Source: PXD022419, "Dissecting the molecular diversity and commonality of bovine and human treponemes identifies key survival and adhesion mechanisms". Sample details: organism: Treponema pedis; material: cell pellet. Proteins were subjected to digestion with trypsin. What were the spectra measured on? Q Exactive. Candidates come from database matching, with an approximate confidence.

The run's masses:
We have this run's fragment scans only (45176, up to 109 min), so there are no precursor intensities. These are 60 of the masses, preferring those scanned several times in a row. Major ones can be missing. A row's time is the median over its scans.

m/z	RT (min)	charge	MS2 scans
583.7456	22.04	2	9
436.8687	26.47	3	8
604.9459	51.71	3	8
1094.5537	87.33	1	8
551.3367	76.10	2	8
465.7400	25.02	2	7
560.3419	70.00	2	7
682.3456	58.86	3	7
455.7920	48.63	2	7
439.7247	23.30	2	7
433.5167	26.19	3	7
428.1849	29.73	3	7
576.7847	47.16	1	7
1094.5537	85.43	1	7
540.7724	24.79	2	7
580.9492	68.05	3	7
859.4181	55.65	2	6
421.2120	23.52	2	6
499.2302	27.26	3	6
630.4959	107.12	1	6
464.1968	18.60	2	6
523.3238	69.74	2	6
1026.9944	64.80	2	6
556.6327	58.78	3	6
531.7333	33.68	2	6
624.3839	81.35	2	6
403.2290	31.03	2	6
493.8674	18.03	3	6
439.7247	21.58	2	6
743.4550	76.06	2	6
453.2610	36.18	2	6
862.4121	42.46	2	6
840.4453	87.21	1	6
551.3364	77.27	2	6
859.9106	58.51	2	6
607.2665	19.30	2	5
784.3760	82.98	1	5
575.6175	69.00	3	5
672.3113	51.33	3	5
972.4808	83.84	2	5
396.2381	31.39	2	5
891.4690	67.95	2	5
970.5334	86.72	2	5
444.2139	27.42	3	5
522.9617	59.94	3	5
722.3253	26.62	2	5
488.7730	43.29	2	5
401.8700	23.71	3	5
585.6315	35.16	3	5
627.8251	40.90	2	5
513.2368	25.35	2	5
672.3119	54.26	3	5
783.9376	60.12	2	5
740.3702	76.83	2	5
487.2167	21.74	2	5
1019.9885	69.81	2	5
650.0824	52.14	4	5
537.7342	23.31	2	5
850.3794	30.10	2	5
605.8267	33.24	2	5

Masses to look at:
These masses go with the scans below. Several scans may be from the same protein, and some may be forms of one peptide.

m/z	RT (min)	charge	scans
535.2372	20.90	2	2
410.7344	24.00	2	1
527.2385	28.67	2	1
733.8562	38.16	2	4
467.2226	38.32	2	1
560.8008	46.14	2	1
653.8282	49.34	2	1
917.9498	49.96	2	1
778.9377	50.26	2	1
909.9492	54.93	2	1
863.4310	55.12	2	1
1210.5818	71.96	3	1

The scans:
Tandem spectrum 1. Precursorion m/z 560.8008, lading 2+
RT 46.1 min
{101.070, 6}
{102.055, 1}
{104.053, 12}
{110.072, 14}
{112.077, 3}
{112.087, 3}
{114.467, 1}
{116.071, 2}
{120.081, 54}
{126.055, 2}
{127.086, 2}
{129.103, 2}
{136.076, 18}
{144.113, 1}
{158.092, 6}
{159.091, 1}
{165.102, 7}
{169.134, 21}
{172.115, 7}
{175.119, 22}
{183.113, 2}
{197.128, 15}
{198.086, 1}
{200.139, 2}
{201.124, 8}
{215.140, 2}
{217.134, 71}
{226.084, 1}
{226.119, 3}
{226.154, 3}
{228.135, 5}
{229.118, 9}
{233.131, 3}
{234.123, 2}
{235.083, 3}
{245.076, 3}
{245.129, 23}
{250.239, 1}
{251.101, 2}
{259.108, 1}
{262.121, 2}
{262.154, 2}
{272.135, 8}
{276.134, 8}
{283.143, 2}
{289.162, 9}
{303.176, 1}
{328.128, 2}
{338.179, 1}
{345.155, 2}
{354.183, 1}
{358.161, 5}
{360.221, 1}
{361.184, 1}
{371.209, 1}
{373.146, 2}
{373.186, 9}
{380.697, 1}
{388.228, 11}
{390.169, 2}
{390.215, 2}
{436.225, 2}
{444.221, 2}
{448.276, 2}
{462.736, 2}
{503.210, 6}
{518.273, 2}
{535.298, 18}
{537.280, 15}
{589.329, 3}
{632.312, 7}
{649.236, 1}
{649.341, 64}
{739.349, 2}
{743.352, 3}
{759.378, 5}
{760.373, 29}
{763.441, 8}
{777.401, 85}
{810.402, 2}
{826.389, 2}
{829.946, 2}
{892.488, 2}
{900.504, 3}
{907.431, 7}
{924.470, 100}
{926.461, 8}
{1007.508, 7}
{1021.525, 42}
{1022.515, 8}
Assignments: Q immonium (101.070); R-NH3 immonium (112.087); F immonium (120.081); y1-NH3 (158.092); a2 (169.134); y1 (175.119); b2 (197.128); int(PF-CO) (217.134); int(PF) (245.129); y2-NH3 (272.135); int(FQ) (276.134); y2 (289.162); int(PFQ) (373.186); y3 (388.228); y7²⁺ (462.736); y4-NH3 (518.273); y4 (535.298); y5-NH3 (632.312); y5 (649.341); y6-NH3 (760.373); y6 (777.401); y7 (924.470); y8 (1021.525)
Best match: VPFQNFVNR (secure, 99%)
From: M18 family aminopeptidase (TPE_0818, S6A870, Treponema pedis)

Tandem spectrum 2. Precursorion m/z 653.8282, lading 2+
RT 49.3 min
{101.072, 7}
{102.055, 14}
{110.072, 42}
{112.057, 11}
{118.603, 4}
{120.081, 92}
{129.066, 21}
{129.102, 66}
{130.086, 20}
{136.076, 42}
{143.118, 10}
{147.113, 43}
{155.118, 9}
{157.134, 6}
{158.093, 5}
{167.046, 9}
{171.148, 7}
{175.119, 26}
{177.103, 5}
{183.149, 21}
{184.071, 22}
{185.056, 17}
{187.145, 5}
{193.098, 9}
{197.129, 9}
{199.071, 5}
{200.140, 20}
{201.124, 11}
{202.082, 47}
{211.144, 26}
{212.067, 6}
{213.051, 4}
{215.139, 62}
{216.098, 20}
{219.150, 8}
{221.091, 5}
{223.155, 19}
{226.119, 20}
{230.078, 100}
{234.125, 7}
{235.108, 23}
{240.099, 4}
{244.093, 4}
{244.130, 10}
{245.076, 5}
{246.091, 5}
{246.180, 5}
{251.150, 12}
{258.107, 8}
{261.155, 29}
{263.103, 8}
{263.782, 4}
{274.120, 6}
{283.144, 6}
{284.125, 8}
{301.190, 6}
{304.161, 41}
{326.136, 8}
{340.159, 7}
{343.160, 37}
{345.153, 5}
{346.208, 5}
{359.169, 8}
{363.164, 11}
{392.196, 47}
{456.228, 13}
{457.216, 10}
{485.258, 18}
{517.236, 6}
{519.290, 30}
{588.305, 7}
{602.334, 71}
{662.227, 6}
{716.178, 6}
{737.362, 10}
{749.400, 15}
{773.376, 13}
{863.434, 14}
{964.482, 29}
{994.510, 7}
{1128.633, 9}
Assignments: F immonium (120.081); y1-H2O (129.102); y1-NH3 (130.086); y1 (147.113); a2 (202.082); b2-H2O (212.067); b2-NH3 (213.051); b2 (230.078); y2-NH3 (244.130); y2 (261.155); b3-NH3 (326.136); b3 (343.160); int(TNF-H2O) (345.153); int(NFP) (359.169); int(TNF) (363.164); y3 (392.196); int(PLMN) (456.228); y5 (602.334); y6 (749.400); y7 (863.434); y8 (964.482)
Best match: NDITNFPLMNK (secure, 99%)
From: M18 family aminopeptidase (TPE_0818, S6A870, Treponema pedis)

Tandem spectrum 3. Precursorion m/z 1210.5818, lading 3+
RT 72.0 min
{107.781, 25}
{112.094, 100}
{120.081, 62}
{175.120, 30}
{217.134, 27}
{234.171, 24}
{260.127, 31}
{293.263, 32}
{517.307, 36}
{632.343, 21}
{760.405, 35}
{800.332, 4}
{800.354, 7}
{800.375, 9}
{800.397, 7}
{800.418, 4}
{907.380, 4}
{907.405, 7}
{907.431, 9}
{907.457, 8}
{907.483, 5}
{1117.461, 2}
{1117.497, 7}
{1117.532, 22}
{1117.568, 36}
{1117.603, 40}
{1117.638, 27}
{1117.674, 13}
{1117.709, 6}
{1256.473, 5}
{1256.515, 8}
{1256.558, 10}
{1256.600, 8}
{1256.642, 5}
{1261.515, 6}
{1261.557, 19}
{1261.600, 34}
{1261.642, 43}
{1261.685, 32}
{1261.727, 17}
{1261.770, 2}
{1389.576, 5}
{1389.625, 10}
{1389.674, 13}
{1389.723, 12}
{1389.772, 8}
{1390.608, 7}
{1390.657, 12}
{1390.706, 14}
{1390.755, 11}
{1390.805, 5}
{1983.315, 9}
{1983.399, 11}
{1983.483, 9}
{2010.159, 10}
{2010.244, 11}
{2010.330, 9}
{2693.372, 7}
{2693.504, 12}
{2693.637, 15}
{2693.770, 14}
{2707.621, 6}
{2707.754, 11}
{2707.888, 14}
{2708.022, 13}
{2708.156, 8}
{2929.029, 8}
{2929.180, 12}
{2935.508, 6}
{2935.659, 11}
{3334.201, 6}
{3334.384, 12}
Assignments: F immonium (120.081); y1 (175.120); b3 (260.127); y4 (517.307); y5 (632.343); y6 (760.405); b9 (907.431); y9 (1117.603); y11 (1261.642); y13 (1389.723)
Best match: ASTFVQMAAVFDNEEVGSGTAQGAGSPFLQDTIQR (probable, 90%)
From: M18 family aminopeptidase (TPE_0818, S6A870, Treponema pedis)

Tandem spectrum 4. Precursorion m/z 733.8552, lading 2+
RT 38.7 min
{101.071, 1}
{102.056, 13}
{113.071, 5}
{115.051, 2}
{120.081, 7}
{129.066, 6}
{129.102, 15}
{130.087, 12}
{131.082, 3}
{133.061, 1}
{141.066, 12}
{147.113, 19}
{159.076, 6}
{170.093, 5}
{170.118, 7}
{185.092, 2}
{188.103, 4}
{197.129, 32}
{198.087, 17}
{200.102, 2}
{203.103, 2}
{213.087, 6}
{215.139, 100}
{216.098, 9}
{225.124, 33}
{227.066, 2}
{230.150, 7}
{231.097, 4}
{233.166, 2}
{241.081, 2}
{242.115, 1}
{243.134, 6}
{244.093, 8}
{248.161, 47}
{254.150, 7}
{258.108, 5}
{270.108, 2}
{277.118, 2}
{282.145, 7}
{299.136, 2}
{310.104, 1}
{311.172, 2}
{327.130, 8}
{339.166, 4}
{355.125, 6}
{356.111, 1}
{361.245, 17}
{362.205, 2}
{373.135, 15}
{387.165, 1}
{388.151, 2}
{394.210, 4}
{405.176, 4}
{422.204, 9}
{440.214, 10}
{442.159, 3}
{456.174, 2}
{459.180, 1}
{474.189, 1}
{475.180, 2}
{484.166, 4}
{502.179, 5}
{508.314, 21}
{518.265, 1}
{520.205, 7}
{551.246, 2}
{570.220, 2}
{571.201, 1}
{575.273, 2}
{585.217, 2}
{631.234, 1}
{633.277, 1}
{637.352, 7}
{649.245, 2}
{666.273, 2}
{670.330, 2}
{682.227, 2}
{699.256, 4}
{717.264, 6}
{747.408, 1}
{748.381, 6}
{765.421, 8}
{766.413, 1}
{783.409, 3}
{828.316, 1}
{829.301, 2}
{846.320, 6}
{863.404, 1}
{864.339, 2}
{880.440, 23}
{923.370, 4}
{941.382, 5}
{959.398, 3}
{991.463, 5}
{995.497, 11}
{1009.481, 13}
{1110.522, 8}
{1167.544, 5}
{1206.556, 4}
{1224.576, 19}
Assignments: Q immonium (101.071); a1 (102.056); int(GG) (115.051); F immonium (120.081); y1-H2O (129.102); y1-NH3 (130.087); int(GT-CO) (131.082); int(GT-H2O) (141.066); y1 (147.113); int(GT) (159.076); int(GGT-H2O) (198.087); int(TE-CO) (203.103); int(TE-H2O) (213.087); a2 (215.139); int(GGT) (216.098); b2-H2O (225.124); y2-H2O (230.150); int(TE) (231.097); b2 (243.134); int(DQ) (244.093); y2 (248.161); int(QE) (258.108); int(EF) (277.118); b3-H2O (282.145); b4-H2O (339.166); int(EDQ-H2O) (355.125); y3 (361.245); int(FIT) (362.205); int(EDQ) (373.135); int(QEF-H2O) (387.165); int(QEF) (405.176); b5-H2O (440.214); int(EDQE) (502.179); y4 (508.314); int(QEFI) (518.265); int(DQEF) (520.205); y10-H2O²⁺ (575.273); y5 (637.352); y6-H2O (747.408); y6-NH3 (748.381); y6 (765.421); y7-NH3 (863.404); y7 (880.440); b9-H2O (941.382); b9 (959.398); y8-H2O (991.463); y8 (1009.481); y9 (1110.522); y10 (1167.544); y11-H2O (1206.556); y11 (1224.576)
Best match: ELGGTEDQEFITK (secure, 99%)
From: M18 family aminopeptidase (TPE_0818, S6A870, Treponema pedis)

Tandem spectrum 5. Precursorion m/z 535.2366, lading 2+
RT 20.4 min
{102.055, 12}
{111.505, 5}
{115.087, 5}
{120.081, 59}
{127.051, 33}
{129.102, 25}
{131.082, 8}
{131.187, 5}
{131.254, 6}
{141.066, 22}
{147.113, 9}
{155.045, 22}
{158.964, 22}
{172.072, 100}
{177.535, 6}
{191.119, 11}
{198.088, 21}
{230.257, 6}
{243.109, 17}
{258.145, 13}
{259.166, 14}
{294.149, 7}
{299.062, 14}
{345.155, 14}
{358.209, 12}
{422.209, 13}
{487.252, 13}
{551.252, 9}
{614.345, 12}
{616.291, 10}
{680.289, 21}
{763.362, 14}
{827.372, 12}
Assignments: E immonium (102.055); F immonium (120.081); y1-H2O (129.102); y1 (147.113); b2-NH3 (155.045); b2 (172.072); b3 (243.109); y2-NH3 (258.145); y3-CH4SO (358.209); y3 (422.209); y4-CH4SO (487.252); y4 (551.252); y5 (680.289); y6-CH4SO (763.362); y6 (827.372)
Best match: GNAFEEM(+15.99)QK (secure, 99%)
From: M18 family aminopeptidase (TPE_0818, S6A870, Treponema pedis)

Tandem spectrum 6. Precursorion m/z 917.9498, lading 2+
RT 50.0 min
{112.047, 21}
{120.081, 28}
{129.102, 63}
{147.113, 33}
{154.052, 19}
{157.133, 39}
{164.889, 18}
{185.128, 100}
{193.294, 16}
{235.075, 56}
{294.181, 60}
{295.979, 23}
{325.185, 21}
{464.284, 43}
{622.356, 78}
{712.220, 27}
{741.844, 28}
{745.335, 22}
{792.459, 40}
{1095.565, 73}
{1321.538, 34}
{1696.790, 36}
Assignments: F immonium (120.081); y1-H2O (129.102); y1 (147.113); a2 (157.133); b2 (185.128); int(SM(+15.99)) (235.075); y2 (294.181); b4-H2O (325.185); y4 (464.284); y6 (622.356); y8 (792.459); y11 (1095.565)
Best match: LAASM(+15.99)SYTSDGISAGIFK (probable, 90%)
From: M18 family aminopeptidase (TPE_0818, S6A870, Treponema pedis)

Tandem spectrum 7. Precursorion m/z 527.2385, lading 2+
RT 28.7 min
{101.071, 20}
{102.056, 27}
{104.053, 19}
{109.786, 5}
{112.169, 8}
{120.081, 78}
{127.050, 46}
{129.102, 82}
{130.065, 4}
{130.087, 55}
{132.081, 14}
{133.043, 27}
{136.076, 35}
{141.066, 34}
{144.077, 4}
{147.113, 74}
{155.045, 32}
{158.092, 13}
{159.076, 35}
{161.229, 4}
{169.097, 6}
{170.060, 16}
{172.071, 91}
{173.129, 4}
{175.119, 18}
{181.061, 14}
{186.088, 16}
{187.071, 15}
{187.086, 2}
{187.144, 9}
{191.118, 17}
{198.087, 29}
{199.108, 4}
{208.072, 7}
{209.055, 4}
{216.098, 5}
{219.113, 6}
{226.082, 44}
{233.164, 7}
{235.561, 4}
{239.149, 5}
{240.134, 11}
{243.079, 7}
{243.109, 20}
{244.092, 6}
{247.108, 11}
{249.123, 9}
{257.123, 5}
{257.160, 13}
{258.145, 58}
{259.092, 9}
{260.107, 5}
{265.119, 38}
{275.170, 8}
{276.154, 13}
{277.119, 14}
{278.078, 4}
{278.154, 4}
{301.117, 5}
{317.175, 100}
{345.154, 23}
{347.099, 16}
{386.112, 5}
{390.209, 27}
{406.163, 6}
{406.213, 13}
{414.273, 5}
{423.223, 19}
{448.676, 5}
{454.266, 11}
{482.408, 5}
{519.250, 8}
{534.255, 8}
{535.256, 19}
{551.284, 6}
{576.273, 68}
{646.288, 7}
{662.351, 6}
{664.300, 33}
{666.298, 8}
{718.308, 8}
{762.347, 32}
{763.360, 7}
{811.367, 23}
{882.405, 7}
Compared with scan 5, the neutral mass is about 16.00 Da lighter. Shared peaks include scan 5's b2, b3 and y1. Shifted by that mass: that scan's y3 to 406.213, y4 to 535.256, y5 to 664.300, y6 to 811.367.
Assignments: Q immonium (101.071); E immonium (102.056); M immonium (104.053); F immonium (120.081); y1-H2O (129.102); y1-NH3 (130.087); a2 (144.077); y1 (147.113); b2-NH3 (155.045); b2 (172.071); b3-NH3 (226.082); b3 (243.109); y2-H2O (257.160); y2-NH3 (258.145); y2 (275.170); int(FEE) (406.163); y3 (406.213); y4 (535.256); y5-H2O (646.288); y5 (664.300); y6 (811.367); y7 (882.405)
Best match: GNAFEEMQK (secure, 99%)
From: M18 family aminopeptidase (TPE_0818, S6A870, Treponema pedis)

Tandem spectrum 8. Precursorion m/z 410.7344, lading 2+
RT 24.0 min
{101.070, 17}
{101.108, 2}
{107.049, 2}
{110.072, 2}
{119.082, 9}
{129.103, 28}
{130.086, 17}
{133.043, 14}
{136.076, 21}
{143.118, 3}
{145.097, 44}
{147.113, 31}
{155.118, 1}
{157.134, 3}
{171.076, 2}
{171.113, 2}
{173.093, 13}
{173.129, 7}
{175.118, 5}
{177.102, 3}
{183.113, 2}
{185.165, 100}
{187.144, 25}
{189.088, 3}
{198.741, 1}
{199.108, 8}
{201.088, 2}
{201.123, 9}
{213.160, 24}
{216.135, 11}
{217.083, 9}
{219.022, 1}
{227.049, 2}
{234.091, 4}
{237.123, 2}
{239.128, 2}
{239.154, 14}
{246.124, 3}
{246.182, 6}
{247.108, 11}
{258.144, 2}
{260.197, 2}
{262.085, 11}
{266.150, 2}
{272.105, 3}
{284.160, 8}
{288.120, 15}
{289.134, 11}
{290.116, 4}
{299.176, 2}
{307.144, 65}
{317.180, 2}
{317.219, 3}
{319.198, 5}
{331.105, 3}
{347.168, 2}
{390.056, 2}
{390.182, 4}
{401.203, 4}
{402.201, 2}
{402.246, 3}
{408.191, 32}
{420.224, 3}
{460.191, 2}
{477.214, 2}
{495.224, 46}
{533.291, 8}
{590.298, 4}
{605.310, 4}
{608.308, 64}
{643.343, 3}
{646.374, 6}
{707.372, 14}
Assignments: K immonium (101.108); y1-H2O (129.103); y1-NH3 (130.086); C(cam) immonium (133.043); y1 (147.113); int(ST-H2O) (171.076); int(LS-CO) (173.129); int(LS-H2O) (183.113); a2 (185.165); int(ST) (189.088); int(LS) (201.123); b2 (213.160); int(TC(+57.02)-CO) (234.091); int(TC(+57.02)) (262.085); y2-H2O (289.134); y2-NH3 (290.116); y2 (307.144); y3-H2O (390.182); y3 (408.191); y4-H2O (477.214); y4 (495.224); y5-H2O (590.298); y5 (608.308); y6 (707.372)
Best match: IVLSTC(+57.02)K (secure, 99%)
From: M18 family aminopeptidase (TPE_0818, S6A870, Treponema pedis)

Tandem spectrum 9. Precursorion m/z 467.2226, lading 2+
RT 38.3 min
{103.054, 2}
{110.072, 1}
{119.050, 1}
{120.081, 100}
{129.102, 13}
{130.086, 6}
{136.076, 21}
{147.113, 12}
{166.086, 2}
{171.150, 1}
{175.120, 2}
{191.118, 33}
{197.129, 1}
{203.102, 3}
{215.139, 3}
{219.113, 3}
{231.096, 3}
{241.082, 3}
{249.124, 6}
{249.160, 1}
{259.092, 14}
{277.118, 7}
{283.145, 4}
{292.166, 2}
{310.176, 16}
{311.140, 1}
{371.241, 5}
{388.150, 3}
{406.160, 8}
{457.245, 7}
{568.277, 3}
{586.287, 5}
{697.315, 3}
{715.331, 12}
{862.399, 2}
Assignments: F immonium (120.081); y1-H2O (129.102); y1-NH3 (130.086); Y immonium (136.076); y1 (147.113); a2 (191.118); b2 (219.113); int(EE-CO) (231.096); int(EE-H2O) (241.082); int(FE-CO) (249.124); int(EE) (259.092); int(FE) (277.118); int(FY-CO) (283.145); y2-H2O (292.166); y2 (310.176); int(FY) (311.140); int(FEE-H2O) (388.150); int(FEE) (406.160); y3 (457.245); y4-H2O (568.277); y4 (586.287); y5-H2O (697.315); y5 (715.331); y6 (862.399)
Best match: AFEEFYK (secure, 99%)
From: M18 family aminopeptidase (TPE_0818, S6A870, Treponema pedis)

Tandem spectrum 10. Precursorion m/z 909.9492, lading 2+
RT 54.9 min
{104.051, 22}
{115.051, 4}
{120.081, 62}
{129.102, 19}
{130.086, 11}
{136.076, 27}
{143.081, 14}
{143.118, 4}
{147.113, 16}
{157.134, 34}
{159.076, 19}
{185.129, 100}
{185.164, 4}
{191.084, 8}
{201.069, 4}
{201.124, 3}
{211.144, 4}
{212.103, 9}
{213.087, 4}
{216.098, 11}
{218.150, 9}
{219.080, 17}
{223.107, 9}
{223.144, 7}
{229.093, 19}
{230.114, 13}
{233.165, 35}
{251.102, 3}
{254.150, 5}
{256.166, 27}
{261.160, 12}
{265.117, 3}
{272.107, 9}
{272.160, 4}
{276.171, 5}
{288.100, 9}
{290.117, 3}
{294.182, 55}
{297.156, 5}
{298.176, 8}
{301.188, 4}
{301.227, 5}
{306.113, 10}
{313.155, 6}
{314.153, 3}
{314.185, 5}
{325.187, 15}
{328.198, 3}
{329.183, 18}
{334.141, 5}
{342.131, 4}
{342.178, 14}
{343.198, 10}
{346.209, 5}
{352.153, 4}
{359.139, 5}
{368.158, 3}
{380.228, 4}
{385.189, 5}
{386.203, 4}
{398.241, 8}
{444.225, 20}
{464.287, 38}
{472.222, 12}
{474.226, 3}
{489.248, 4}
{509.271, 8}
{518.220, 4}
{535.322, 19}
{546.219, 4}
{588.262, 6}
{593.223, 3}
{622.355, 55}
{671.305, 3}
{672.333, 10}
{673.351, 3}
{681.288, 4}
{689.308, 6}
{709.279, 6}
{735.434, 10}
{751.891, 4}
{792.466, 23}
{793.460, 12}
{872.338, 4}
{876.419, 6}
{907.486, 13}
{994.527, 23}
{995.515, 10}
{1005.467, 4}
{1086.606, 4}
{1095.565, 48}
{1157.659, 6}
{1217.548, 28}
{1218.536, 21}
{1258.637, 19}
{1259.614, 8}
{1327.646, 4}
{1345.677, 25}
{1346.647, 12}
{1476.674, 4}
Compared with scan 6, this peptide measures about 16.00 Da lighter. The peaks in common include that scan's b2, y1, y2, y4, y6, y8 and y11.
Assignments: M immonium (104.051); F immonium (120.081); y1-H2O (129.102); y1-NH3 (130.086); Y immonium (136.076); int(AA) (143.081); y1 (147.113); a2 (157.134); int(AS) (159.076); b2 (185.129); int(SM-CO) (191.084); int(SM-H2O) (201.069); int(IS) (201.124); int(AAS-H2O) (212.103); int(SAG) (216.098); int(SM) (219.080); int(SY-CO) (223.107); int(AAS) (230.114); int(SY) (251.102); int(ISA-H2O) (254.150); b3 (256.166); int(YT) (265.117); int(ASM-H2O) (272.107); int(ISA) (272.160); y2-H2O (276.171); int(SMS-H2O) (288.100); int(ASM) (290.117); y2 (294.182); int(SMS) (306.113); b4-H2O (325.187); int(GISA) (329.183); int(SYT-H2O) (334.141); b4 (343.198); int(SYT) (352.153); y4 (464.287); y10-NH3²⁺ (489.248); y5 (535.322); y6 (622.355); y7 (735.434); y8 (792.466); y9 (907.486); y10 (994.527); y11 (1095.565); y12 (1258.637); y13-H2O (1327.646); y13 (1345.677)
Best match: LAASMSYTSDGISAGIFK (secure, 99%)
From: M18 family aminopeptidase (TPE_0818, S6A870, Treponema pedis)
Likely interfering peptide: FIGGNLPDEGFYYQAK (2+), giving y2 (218.150); b2 (261.160); y3 (346.209); y4 (509.271); y5 (672.333); y8 (1005.467); y10 (1217.548)

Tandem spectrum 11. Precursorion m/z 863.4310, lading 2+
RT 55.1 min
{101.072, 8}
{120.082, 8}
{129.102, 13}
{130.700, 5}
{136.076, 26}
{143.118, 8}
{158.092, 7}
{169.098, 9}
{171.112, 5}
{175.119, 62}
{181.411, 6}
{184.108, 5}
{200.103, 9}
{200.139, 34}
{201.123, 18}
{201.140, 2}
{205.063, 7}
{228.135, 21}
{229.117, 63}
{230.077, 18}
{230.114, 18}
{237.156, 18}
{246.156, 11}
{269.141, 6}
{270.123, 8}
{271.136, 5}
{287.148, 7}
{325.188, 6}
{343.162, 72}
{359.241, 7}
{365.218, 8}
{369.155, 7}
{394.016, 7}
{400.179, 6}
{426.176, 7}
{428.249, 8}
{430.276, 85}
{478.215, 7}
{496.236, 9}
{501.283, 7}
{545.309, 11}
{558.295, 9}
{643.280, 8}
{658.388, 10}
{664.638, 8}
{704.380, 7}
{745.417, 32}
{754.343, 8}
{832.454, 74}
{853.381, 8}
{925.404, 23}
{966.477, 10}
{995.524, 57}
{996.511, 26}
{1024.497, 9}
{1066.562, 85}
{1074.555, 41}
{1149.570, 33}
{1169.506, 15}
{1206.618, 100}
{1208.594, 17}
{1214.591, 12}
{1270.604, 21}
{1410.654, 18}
Assignments: Y immonium (136.076); int(LG-CO) (143.118); y1-NH3 (158.092); int(LG) (171.112); y1 (175.119); int(NL-CO) (200.139); a2 (201.123); int(GM(+15.99)) (205.063); int(NL) (228.135); b2 (229.117); int(DN) (230.077); y2 (246.156); b3 (343.162); y3 (359.241); y4 (430.276); b5-NH3 (496.236); y5 (545.309); b6-NH3 (643.280); y6 (658.388); y7 (745.417); y8 (832.454); y9 (995.524); y10 (1066.562); y12-CH4SO (1206.618); y12 (1270.604)
Best match: IDNLGM(+15.99)AYSSIDALAR (secure, 99%)
From: M18 family aminopeptidase (TPE_0818, S6A870, Treponema pedis)

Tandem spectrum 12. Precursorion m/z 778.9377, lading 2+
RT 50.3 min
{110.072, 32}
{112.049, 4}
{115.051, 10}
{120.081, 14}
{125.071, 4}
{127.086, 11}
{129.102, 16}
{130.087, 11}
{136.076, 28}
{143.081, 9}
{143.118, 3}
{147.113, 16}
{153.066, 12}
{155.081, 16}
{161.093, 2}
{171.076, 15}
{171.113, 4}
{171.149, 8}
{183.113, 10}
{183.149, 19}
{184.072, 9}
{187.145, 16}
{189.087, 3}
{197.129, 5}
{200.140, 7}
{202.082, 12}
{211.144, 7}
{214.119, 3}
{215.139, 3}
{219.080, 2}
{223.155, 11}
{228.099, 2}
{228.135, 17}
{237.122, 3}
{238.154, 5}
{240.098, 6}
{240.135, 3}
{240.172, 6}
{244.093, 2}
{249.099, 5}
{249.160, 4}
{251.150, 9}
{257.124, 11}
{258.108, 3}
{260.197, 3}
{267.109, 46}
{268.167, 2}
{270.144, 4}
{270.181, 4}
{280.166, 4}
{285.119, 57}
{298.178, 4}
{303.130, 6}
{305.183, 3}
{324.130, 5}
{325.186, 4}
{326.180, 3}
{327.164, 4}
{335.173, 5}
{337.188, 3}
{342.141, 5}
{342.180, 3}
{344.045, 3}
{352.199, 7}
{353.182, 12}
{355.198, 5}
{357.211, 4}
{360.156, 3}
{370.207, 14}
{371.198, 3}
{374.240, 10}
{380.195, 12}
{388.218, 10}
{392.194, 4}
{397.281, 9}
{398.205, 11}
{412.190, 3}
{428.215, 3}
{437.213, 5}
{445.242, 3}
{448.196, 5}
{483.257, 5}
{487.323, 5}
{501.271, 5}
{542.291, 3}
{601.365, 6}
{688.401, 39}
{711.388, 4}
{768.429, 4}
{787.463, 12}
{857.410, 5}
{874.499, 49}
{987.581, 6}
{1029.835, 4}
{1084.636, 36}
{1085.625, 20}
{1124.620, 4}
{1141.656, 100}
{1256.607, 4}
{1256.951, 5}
Assignments: b2 (115.051); int(GP-CO) (127.086); y1-H2O (129.102); y1-NH3 (130.087); int(IG-CO) (143.118); y1 (147.113); int(GP) (155.081); int(ST-CO) (161.093); int(ST-H2O) (171.076); int(IG) (171.113); int(PI-CO) (183.149); b3-H2O (184.072); int(TI-CO) (187.145); int(ST) (189.087); int(TI-H2O) (197.129); int(NL-CO) (200.140); b3 (202.082); int(PI) (211.144); int(TI) (215.139); int(NL) (228.135); y2 (260.197); int(IGP) (268.167); int(PIS-H2O) (280.166); b4-H2O (285.119); int(PIS) (298.178); b4 (303.130); int(NLN) (342.180); int(GPIS) (355.198); y3-NH3 (357.211); y3 (374.240); b5-H2O (398.205); y4 (487.323); y5 (601.365); y6 (688.401); y7 (787.463); y8 (874.499); y9 (987.581); y10 (1084.636); y11 (1141.656)
Best match: GGSTIGPISVSNLNIK (secure, 99%)
From: M18 family aminopeptidase (TPE_0818, S6A870, Treponema pedis)

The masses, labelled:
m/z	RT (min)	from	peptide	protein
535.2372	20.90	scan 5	GNAFEEM(+15.99)QK	M18 family aminopeptidase (S6A870)
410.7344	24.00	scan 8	IVLSTC(+57.02)K	M18 family aminopeptidase (S6A870)
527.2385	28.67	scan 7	GNAFEEMQK	M18 family aminopeptidase (S6A870)
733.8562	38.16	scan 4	ELGGTEDQEFITK	M18 family aminopeptidase (S6A870)
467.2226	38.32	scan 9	AFEEFYK	M18 family aminopeptidase (S6A870)
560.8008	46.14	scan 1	VPFQNFVNR	M18 family aminopeptidase (S6A870)
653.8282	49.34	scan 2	NDITNFPLMNK	M18 family aminopeptidase (S6A870)
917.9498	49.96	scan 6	LAASM(+15.99)SYTSDGISAGIFK	M18 family aminopeptidase (S6A870)
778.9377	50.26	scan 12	GGSTIGPISVSNLNIK	M18 family aminopeptidase (S6A870)
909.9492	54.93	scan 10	LAASMSYTSDGISAGIFK	M18 family aminopeptidase (S6A870)
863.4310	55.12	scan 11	IDNLGM(+15.99)AYSSIDALAR	M18 family aminopeptidase (S6A870)
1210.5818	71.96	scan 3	ASTFVQMAAVFDNEEVGSGTAQGAGSPFLQDTIQR	M18 family aminopeptidase (S6A870)

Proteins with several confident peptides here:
- Scans 1, 2, 3, 4, 5, 6, 7, 8, 9, 10, 11 and 12: 10 peptides of M18 family aminopeptidase (TPE_0818, S6A870, Treponema pedis). These scans cover residues 236-251, 254-304, 328-338, 344-361, 369-377, 382-397 and 413-432 of its 432 residues.